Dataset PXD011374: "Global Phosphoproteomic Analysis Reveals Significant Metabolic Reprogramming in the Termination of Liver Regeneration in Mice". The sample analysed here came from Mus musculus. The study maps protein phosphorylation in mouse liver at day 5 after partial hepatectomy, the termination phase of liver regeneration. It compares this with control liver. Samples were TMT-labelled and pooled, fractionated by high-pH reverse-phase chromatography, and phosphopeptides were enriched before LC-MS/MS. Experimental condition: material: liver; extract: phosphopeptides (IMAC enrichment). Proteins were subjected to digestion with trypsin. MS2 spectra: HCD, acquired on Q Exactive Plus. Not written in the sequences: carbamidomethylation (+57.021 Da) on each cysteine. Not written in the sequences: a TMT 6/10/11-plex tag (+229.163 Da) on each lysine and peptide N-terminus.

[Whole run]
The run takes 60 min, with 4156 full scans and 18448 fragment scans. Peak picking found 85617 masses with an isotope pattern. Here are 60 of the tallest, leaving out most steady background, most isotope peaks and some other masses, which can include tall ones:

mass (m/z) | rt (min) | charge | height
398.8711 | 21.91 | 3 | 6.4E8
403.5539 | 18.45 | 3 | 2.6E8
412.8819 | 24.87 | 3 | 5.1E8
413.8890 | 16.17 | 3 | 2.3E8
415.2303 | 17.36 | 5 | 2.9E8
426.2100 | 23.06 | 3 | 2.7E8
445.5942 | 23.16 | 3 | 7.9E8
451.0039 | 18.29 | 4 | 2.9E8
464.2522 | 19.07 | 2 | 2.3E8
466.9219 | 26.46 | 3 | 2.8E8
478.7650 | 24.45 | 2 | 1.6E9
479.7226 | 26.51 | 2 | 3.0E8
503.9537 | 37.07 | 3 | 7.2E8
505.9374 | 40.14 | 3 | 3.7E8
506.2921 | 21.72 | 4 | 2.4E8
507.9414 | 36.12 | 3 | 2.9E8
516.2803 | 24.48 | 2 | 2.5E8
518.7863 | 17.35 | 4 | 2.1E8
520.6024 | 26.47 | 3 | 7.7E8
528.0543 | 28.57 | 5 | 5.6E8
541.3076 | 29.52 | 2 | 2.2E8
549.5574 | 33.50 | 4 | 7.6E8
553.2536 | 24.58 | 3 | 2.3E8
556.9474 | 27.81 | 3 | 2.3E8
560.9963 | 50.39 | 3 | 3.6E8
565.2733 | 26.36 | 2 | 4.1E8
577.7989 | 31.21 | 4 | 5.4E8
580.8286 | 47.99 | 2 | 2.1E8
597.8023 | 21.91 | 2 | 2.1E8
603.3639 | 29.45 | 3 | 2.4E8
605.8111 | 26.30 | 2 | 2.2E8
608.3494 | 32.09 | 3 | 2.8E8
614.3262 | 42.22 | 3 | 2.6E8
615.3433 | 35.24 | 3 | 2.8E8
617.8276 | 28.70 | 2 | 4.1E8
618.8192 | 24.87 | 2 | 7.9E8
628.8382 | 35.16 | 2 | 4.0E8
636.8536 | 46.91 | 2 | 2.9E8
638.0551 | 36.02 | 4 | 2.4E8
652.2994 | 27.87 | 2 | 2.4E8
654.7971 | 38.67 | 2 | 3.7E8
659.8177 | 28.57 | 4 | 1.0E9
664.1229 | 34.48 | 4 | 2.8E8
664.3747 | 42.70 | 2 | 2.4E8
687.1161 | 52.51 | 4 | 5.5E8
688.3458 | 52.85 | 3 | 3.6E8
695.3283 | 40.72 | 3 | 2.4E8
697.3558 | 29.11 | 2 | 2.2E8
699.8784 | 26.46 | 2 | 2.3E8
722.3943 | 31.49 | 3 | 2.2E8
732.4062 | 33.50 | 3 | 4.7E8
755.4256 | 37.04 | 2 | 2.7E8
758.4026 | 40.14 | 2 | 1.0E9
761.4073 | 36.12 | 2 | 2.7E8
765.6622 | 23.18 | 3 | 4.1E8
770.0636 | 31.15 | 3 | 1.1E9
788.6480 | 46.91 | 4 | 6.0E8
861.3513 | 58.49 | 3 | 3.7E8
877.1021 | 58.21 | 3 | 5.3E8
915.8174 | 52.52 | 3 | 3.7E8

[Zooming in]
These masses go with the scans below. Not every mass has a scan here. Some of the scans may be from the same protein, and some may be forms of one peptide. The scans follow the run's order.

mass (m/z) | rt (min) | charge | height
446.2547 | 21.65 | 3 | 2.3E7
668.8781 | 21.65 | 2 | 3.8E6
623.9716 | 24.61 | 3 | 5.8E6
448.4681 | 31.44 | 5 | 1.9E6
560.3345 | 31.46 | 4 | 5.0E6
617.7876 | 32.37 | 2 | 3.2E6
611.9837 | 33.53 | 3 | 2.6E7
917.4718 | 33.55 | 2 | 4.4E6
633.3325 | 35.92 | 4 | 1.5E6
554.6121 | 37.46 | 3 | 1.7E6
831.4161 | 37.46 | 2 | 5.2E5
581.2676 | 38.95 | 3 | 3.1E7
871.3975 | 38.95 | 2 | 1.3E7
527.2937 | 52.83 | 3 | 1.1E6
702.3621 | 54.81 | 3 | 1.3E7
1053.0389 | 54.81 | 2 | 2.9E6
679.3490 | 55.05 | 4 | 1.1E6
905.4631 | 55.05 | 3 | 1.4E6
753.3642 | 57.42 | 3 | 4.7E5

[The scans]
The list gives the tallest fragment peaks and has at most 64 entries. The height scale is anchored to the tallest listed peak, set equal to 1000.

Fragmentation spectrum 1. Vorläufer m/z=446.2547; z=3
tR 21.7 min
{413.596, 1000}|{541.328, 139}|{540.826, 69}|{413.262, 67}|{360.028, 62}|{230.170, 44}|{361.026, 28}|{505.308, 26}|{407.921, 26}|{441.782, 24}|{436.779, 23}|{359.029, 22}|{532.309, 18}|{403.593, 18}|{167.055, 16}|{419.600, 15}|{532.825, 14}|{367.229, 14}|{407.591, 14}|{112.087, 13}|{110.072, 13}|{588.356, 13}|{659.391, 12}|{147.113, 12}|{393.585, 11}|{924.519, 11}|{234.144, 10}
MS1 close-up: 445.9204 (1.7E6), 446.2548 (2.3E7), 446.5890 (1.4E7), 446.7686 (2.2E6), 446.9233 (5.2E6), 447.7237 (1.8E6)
Potential peptides: {"HASKLS(ph)R": 0.85, "HAS(ph)KLSR": 0.10}
Ions assigned (first sequence): 367.229 is b1, 441.782 is b4²⁺, 436.779 is y6-H3PO4²⁺, 532.825 is b6-H3PO4²⁺, 413.596 is p-H3PO4³⁺, 110.072 is imm. H, 112.087 is imm. R-NH3, 230.170 is intact tag

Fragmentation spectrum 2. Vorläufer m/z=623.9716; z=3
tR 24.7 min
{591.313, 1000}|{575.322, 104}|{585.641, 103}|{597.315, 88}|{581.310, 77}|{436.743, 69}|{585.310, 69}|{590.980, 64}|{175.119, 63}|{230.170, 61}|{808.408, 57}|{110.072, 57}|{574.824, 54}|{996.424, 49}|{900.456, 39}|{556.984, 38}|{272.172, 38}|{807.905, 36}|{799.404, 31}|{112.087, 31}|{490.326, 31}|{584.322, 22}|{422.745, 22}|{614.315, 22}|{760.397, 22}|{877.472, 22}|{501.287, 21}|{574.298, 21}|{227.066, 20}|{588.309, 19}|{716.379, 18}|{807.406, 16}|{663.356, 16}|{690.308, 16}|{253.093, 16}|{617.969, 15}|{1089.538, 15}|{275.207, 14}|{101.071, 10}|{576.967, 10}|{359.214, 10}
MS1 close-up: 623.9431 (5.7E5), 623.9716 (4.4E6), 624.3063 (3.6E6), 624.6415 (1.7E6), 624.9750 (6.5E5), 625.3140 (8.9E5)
Potential peptides: {"EAASQRPLSSS(ph)ASNR": 0.40, "EAASQRPLS(ph)SSASNR": 0.25, "EAASQRPLSS(ph)SASNR": 0.25, "EAASQRPLSSSAS(ph)NR": 0.05}
Ions assigned (first sequence): 175.119 is y1, 359.214 is b1, 501.287 is b3, 716.379 is b5, 436.743 is b6²⁺, 900.456 is y9-H3PO4, 663.356 is b11-H3PO4²⁺, 799.404 is b14-H3PO4²⁺, 591.313 is p-H3PO4³⁺, 617.969 is p-H2O³⁺, 101.071 is imm. Q, 112.087 is imm. R-NH3, 230.170 is intact tag

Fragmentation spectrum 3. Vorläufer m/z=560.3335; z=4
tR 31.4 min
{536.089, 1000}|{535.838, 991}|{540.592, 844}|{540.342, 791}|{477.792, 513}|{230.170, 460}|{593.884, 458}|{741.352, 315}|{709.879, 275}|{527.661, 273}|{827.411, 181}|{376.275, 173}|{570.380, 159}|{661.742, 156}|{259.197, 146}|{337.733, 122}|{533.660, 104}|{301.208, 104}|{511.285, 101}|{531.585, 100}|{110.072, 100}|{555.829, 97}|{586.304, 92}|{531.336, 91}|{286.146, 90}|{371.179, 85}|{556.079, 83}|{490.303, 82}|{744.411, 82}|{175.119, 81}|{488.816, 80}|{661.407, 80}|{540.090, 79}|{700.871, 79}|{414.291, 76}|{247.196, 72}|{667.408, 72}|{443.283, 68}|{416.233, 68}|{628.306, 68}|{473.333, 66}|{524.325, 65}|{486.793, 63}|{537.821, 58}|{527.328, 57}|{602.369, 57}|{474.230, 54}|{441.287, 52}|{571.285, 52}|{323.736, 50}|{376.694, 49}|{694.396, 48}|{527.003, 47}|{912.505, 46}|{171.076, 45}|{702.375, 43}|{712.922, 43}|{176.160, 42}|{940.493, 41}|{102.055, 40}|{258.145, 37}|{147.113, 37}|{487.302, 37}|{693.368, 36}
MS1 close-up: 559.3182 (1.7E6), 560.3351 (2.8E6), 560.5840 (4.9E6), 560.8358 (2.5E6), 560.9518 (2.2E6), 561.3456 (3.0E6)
Potential peptides: {"SKPNS(ph)PILHRPPK": 0.99}
Ions assigned: 376.275 is y1, 473.333 is y2, 570.380 is y3, 488.816 is y6²⁺, 593.884 is y8²⁺, 337.733 is b2²⁺, 443.283 is b4²⁺, 477.792 is b5-H3PO4²⁺, 535.838 is p-H3PO4⁴⁺, 555.829 is p-H2O⁴⁺, 556.079 is p-NH3⁴⁺, 110.072 is imm. H, 230.170 is intact tag, 536.089 is p-H3PO4⁴⁺+i

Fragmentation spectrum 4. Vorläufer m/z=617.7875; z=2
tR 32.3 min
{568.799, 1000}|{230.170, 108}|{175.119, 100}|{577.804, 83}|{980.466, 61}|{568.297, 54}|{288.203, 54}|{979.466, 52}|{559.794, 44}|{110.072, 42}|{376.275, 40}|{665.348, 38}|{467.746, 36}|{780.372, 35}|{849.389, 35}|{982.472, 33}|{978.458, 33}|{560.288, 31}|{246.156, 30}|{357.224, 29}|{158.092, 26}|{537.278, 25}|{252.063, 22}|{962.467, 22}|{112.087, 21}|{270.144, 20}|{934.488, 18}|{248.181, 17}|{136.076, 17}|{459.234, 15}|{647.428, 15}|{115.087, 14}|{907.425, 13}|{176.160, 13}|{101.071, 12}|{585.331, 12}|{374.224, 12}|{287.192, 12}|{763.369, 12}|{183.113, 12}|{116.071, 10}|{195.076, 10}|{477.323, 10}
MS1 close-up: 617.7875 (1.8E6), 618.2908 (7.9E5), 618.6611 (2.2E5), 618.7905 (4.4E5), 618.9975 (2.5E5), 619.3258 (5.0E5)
Potential peptides: {"GSYQDS(ph)LR": 0.99}
Ions assigned: 175.119 is y1, 288.203 is y2, 287.192 is b1, 374.224 is b2, 665.348 is b4, 780.372 is b5, 158.092 is y1-NH3, 357.224 is y3-H3PO4, 763.369 is y6-H3PO4, 849.389 is b6-H3PO4, 568.799 is p-H3PO4²⁺, 101.071 is imm. Q, 112.087 is imm. R-NH3, 136.076 is imm. Y, 230.170 is intact tag

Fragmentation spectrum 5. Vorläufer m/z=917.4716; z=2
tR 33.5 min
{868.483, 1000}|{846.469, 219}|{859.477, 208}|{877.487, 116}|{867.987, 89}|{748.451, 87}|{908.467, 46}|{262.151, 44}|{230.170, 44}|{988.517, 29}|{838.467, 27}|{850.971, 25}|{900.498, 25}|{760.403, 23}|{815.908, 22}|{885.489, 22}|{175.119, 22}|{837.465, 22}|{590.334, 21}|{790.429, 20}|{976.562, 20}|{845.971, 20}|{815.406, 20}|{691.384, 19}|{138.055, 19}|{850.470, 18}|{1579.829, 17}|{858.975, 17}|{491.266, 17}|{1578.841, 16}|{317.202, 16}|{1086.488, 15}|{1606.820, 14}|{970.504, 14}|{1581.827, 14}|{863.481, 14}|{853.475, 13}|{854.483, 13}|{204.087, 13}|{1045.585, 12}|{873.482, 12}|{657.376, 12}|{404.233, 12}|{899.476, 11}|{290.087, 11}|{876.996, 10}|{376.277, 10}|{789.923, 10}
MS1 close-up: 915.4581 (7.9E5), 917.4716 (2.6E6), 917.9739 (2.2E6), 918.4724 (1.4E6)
Potential peptides: {"SSSVTS(ph)IDKESR": 0.98}
Ions assigned: 175.119 is y1, 262.151 is y2, 748.451 is y4, 863.481 is y5, 976.562 is y6, 317.202 is b1, 404.233 is b2, 491.266 is b3, 590.334 is b4, 691.384 is b5, 1086.488 is b8, 1045.585 is y7-H3PO4, 760.403 is b6-H3PO4, 873.482 is b7-H3PO4, 988.517 is b8-H3PO4, 868.483 is p-H3PO4²⁺, 908.467 is p-H2O²⁺, 230.170 is intact tag

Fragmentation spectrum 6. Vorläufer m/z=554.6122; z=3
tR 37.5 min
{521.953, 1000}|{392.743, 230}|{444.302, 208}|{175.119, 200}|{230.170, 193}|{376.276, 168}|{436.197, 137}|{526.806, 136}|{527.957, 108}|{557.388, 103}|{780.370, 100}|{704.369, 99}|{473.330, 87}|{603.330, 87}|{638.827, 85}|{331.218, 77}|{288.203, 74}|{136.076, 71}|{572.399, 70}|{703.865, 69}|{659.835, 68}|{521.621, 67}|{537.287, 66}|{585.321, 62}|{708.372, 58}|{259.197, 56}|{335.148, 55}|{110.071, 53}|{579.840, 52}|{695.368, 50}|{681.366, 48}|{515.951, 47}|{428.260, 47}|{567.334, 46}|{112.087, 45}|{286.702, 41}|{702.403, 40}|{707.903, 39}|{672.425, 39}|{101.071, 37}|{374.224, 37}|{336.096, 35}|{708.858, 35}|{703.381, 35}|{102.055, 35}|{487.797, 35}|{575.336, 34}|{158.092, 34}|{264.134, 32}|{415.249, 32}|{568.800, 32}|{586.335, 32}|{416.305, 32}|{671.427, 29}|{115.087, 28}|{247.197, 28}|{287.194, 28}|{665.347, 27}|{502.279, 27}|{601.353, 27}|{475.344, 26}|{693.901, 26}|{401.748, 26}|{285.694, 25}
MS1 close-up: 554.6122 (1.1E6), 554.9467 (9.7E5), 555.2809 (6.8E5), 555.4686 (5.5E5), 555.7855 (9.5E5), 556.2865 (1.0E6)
Relative to scan 4, the neutral mass is about 427.25 Da heavier. Shared peaks include that scan's b1, b2, b4, b5, y1 and y2.
Potential peptides: {"GSYQDSLRAS(ph)IR": 0.95}
Ions assigned: 175.119 is y1, 288.203 is y2, 287.194 is b1, 374.224 is b2, 537.287 is b3, 665.347 is b4, 780.370 is b5, 568.800 is b8²⁺, 158.092 is y1-NH3, 428.260 is y4-H3PO4, 392.743 is y7-H3PO4²⁺, 638.827 is b10-H3PO4²⁺, 695.368 is b11-H3PO4²⁺, 259.197 is a1, 521.953 is p-H3PO4³⁺, 101.071 is imm. Q, 112.087 is imm. R-NH3, 136.076 is imm. Y, 230.170 is intact tag

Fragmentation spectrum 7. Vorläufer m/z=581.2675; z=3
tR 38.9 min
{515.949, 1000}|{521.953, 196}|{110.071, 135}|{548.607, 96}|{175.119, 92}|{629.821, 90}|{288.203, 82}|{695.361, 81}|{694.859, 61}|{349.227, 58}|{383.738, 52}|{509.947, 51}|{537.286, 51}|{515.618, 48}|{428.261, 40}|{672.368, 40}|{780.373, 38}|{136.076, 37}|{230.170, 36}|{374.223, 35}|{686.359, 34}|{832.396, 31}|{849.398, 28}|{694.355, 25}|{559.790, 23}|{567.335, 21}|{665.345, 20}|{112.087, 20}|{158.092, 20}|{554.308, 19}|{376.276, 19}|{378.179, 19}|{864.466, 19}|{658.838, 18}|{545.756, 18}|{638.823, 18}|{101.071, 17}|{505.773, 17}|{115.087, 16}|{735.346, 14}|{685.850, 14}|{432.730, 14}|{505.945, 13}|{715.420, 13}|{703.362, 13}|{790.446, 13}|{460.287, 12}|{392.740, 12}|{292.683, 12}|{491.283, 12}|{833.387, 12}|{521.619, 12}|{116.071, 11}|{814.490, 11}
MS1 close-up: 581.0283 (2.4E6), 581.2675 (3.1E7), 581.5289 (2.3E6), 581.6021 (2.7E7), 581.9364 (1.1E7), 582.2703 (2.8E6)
Against scan 6, this peptide measures about 79.97 Da heavier. Recurring here: that scan's b2, b3, b4, b5, y1 and y2.
Potential peptides: {"GSYQDS(ph)LRAS(ph)IR": 0.99}
Ions assigned: 175.119 is y1, 288.203 is y2, 374.223 is b2, 537.286 is b3, 665.345 is b4, 780.373 is b5, 158.092 is y1-NH3, 428.261 is y4-H3PO4, 292.683 is y5-H3PO4²⁺, 349.227 is y6-H3PO4²⁺, 432.730 is y7-H3PO4²⁺, 849.398 is b6-H3PO4, 559.790 is b8-H3PO4²⁺, 735.346 is b11-H3PO4²⁺, 548.607 is p-H3PO4³⁺, 101.071 is imm. Q, 112.087 is imm. R-NH3, 136.076 is imm. Y, 230.170 is intact tag

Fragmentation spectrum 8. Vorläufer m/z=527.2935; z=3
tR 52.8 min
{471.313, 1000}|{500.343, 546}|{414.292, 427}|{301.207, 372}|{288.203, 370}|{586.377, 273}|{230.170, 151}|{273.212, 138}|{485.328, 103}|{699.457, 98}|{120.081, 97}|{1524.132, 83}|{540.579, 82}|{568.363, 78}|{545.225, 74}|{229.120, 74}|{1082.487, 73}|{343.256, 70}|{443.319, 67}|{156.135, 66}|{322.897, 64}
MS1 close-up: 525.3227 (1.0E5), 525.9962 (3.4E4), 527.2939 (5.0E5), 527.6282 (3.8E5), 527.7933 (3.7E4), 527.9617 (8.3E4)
Potential peptides: {"IAATILTS(ph)PDLR": 0.70, "IAATILT(ph)SPDLR": 0.20}
Ions assigned (first sequence): 288.203 is y2, 343.256 is b1, 414.292 is b2, 485.328 is b3, 586.377 is b4, 699.457 is b5, 568.363 is b4-H2O, 230.170 is intact tag

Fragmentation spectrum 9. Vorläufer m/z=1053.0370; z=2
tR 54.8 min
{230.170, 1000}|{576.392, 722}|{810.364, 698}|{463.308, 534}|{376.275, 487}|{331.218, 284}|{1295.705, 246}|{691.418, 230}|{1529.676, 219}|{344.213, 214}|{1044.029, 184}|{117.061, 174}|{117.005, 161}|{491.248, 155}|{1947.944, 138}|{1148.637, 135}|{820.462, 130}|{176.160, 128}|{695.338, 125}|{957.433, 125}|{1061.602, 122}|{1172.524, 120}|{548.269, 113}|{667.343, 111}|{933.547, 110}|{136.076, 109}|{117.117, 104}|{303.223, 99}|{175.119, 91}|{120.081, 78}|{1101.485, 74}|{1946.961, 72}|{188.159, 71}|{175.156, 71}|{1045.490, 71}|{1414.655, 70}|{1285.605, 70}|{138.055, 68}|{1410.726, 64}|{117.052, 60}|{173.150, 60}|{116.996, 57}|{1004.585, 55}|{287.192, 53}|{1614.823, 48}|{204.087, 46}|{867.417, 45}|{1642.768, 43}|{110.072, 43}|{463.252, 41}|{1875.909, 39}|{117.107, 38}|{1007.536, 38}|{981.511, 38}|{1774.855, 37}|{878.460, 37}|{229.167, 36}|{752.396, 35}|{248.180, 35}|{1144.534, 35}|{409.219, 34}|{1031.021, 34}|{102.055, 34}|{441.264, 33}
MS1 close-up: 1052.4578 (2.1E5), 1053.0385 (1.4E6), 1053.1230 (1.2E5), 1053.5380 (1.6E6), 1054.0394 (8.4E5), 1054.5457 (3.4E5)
Potential peptides: {"TCGFDFSGALEDISK": 0.99}
Ions assigned: 376.275 is y1, 463.308 is y2, 576.392 is y3, 691.418 is y4, 820.462 is y5, 933.547 is y6, 1004.585 is y7, 1061.602 is y8, 1148.637 is y9, 1295.705 is y10, 1410.726 is y11, 1614.823 is y13, 1774.855 is y14, 331.218 is b1, 491.248 is b2, 548.269 is b3, 695.338 is b4, 810.364 is b5, 957.433 is b6, 1101.485 is b8, 1172.524 is b9, 1285.605 is b10, 1414.655 is b11, 1529.676 is b12, 1642.768 is b13, 303.223 is a1, 463.252 is a2, 667.343 is a4, 1144.534 is a9, 1044.029 is p-H2O²⁺, 102.055 is imm. E, 120.081 is imm. F, 230.170 is intact tag

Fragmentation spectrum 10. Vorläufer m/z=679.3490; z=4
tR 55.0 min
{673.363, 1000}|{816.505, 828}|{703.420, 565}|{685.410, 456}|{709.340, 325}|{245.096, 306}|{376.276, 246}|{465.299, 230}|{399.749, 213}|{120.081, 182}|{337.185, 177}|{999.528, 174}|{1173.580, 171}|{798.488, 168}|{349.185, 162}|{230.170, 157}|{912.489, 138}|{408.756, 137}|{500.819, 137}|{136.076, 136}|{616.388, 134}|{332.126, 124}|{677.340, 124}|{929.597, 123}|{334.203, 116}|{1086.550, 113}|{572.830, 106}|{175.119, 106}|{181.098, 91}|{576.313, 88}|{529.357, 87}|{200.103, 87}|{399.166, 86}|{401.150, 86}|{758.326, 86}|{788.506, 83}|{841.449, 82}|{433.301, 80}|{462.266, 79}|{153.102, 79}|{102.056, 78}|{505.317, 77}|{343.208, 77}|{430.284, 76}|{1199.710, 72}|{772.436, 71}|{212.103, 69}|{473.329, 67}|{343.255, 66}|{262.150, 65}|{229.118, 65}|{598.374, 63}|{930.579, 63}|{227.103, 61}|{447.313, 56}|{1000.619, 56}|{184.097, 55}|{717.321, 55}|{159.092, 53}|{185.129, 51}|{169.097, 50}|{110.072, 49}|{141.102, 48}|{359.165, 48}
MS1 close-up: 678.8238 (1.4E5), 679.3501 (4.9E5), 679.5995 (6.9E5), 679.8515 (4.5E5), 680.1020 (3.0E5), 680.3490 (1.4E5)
Potential peptides: {"LSVSSLLAAGAPM(ox)SSSAS(ph)VPNLSSR": 0.98}
Ions assigned: 175.119 is y1, 262.150 is y2, 349.185 is y3, 462.266 is y4, 576.313 is y5, 673.363 is y6, 337.185 is y6²⁺, 772.436 is y7, 758.326 is y14²⁺, 343.255 is b1, 430.284 is b2, 529.357 is b3, 616.388 is b4, 703.420 is b5, 816.505 is b6, 929.597 is b7, 1000.619 is b8, 1199.710 is b11, 841.449 is y8-H3PO4, 912.489 is y9-H3PO4, 999.528 is y10-H3PO4, 1086.550 is y11-H3PO4, 1173.580 is y12-H3PO4, 709.340 is y14-H3PO4²⁺, 598.374 is b4-H2O, 685.410 is b5-H2O, 798.488 is b6-H2O, 788.506 is a6, 141.102 is int AP-CO, 169.097 is int AP, 185.129 is int LA, 200.103 is int AAG, 212.103 is int PN, 245.096 is int PM(ox), 332.126 is int PM(ox)S, 230.170 is intact tag

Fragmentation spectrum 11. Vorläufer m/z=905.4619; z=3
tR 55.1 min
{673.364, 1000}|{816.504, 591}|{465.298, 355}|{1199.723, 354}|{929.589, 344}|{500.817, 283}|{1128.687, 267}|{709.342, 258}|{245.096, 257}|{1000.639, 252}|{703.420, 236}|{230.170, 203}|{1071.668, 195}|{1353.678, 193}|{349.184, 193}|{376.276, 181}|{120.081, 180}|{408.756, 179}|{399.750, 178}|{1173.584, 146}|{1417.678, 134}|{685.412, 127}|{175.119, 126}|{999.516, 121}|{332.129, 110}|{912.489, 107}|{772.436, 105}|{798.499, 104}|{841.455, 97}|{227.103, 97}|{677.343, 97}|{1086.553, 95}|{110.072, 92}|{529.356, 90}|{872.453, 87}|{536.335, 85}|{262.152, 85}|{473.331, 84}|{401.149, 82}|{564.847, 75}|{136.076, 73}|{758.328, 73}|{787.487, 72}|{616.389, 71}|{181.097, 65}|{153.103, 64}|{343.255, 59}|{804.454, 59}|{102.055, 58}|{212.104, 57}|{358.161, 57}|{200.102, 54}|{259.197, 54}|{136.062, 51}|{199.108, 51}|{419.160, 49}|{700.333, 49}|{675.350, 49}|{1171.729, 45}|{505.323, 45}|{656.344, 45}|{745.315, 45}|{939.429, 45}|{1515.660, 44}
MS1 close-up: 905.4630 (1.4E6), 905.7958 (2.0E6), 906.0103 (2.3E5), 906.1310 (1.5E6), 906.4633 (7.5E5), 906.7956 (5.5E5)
The same neutral mass as scan 10, in a different charge state and at about the same time. Recurring here: scan 10's b7, b11, y1, y2, y3, y6, y7 and y14²⁺.
Potential peptides: {"LSVSSLLAAGAPM(ox)SSSAS(ph)VPNLSSR": 0.99}
Ions assigned: 175.119 is y1, 262.152 is y2, 349.184 is y3, 673.364 is y6, 772.436 is y7, 939.429 is y8, 1515.660 is y14, 758.328 is y14²⁺, 343.255 is b1, 529.356 is b3, 616.389 is b4, 703.420 is b5, 816.504 is b6, 929.589 is b7, 1071.668 is b9, 1128.687 is b10, 1199.723 is b11, 656.344 is y6-NH3, 841.455 is y8-H3PO4, 912.489 is y9-H3PO4, 999.516 is y10-H3PO4, 1086.553 is y11-H3PO4, 1173.584 is y12-H3PO4, 1417.678 is y14-H3PO4, 709.342 is y14-H3PO4²⁺, 685.412 is b5-H2O, 798.499 is b6-H2O, 1171.729 is a11, 200.102 is int AAG, 212.104 is int PN, 245.096 is int PM(ox), 332.129 is int PM(ox)S, 419.160 is int PM(ox)SS, 230.170 is intact tag

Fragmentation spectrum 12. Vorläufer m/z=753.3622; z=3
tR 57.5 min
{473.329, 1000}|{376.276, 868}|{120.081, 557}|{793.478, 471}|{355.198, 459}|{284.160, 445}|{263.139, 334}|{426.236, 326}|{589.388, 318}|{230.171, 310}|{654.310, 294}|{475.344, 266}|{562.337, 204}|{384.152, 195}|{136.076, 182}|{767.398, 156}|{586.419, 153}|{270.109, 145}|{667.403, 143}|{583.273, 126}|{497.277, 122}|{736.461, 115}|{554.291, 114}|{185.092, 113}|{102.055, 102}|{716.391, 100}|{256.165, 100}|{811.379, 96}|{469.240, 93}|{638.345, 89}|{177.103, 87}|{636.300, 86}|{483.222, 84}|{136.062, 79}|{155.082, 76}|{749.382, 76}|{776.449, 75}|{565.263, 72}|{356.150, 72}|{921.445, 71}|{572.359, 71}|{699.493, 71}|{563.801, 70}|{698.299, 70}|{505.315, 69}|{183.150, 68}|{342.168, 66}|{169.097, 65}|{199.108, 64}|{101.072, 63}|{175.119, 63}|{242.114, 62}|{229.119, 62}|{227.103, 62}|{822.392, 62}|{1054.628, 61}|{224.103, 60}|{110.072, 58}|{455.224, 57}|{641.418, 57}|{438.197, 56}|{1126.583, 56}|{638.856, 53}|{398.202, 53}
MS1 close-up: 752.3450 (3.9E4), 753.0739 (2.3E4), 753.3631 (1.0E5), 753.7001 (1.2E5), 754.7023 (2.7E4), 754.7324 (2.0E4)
Potential peptides: unknown

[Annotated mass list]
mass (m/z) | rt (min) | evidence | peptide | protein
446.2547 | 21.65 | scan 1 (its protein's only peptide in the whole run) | HASKLS(ph)R (site uncertain) | Git1 (rests on one peptide)
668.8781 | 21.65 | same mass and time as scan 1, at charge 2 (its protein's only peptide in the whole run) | HASKLS(ph)R (site uncertain) | Git1 (rests on one peptide)
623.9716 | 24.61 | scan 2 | EAASQRPLSSS(ph)ASNR (site uncertain) | Hectd1
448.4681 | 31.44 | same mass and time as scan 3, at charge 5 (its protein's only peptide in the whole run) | SKPNS(ph)PILHRPPK | Sirt6 (rests on one peptide)
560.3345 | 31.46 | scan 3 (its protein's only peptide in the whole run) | SKPNS(ph)PILHRPPK | Sirt6 (rests on one peptide)
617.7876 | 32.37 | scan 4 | GSYQDS(ph)LR | Abcb11
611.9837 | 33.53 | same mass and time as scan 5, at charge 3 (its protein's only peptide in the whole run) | SSSVTS(ph)IDKESR | Stxbp5 (rests on one peptide)
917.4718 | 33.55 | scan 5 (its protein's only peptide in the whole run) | SSSVTS(ph)IDKESR | Stxbp5 (rests on one peptide)
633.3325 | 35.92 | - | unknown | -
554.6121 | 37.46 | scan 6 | GSYQDSLRAS(ph)IR | Abcb11
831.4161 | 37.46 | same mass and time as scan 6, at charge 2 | GSYQDSLRAS(ph)IR | Abcb11
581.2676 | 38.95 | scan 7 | GSYQDS(ph)LRAS(ph)IR | Abcb11
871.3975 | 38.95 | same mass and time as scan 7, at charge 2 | GSYQDS(ph)LRAS(ph)IR | Abcb11
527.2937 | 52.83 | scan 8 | IAATILTS(ph)PDLR (site uncertain) | Got2
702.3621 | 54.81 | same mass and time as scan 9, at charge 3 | TCGFDFSGALEDISK | Got2
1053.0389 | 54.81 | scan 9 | TCGFDFSGALEDISK | Got2
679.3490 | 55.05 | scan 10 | LSVSSLLAAGAPM(ox)SSSAS(ph)VPNLSSR | Hectd1
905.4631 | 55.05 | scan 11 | LSVSSLLAAGAPM(ox)SSSAS(ph)VPNLSSR | Hectd1
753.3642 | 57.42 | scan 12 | unknown | -

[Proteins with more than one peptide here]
- Scans 2, 10 and 11: 2 peptides of E3 ubiquitin-protein ligase HECTD1 (Hectd1, Q69ZR2). These scans cover residues 1506-1545 of its 2618 residues.
- Scans 4, 6 and 7: 2 peptides of Bile salt export pump (Abcb11, Q9QY30). These scans cover residues 687-698 of its 1321 residues.
- Scans 8 and 9: 2 peptides of Aspartate aminotransferase, mitochondrial (Got2, P05202). These scans cover residues 186-200 and 326-337 of its 430 residues.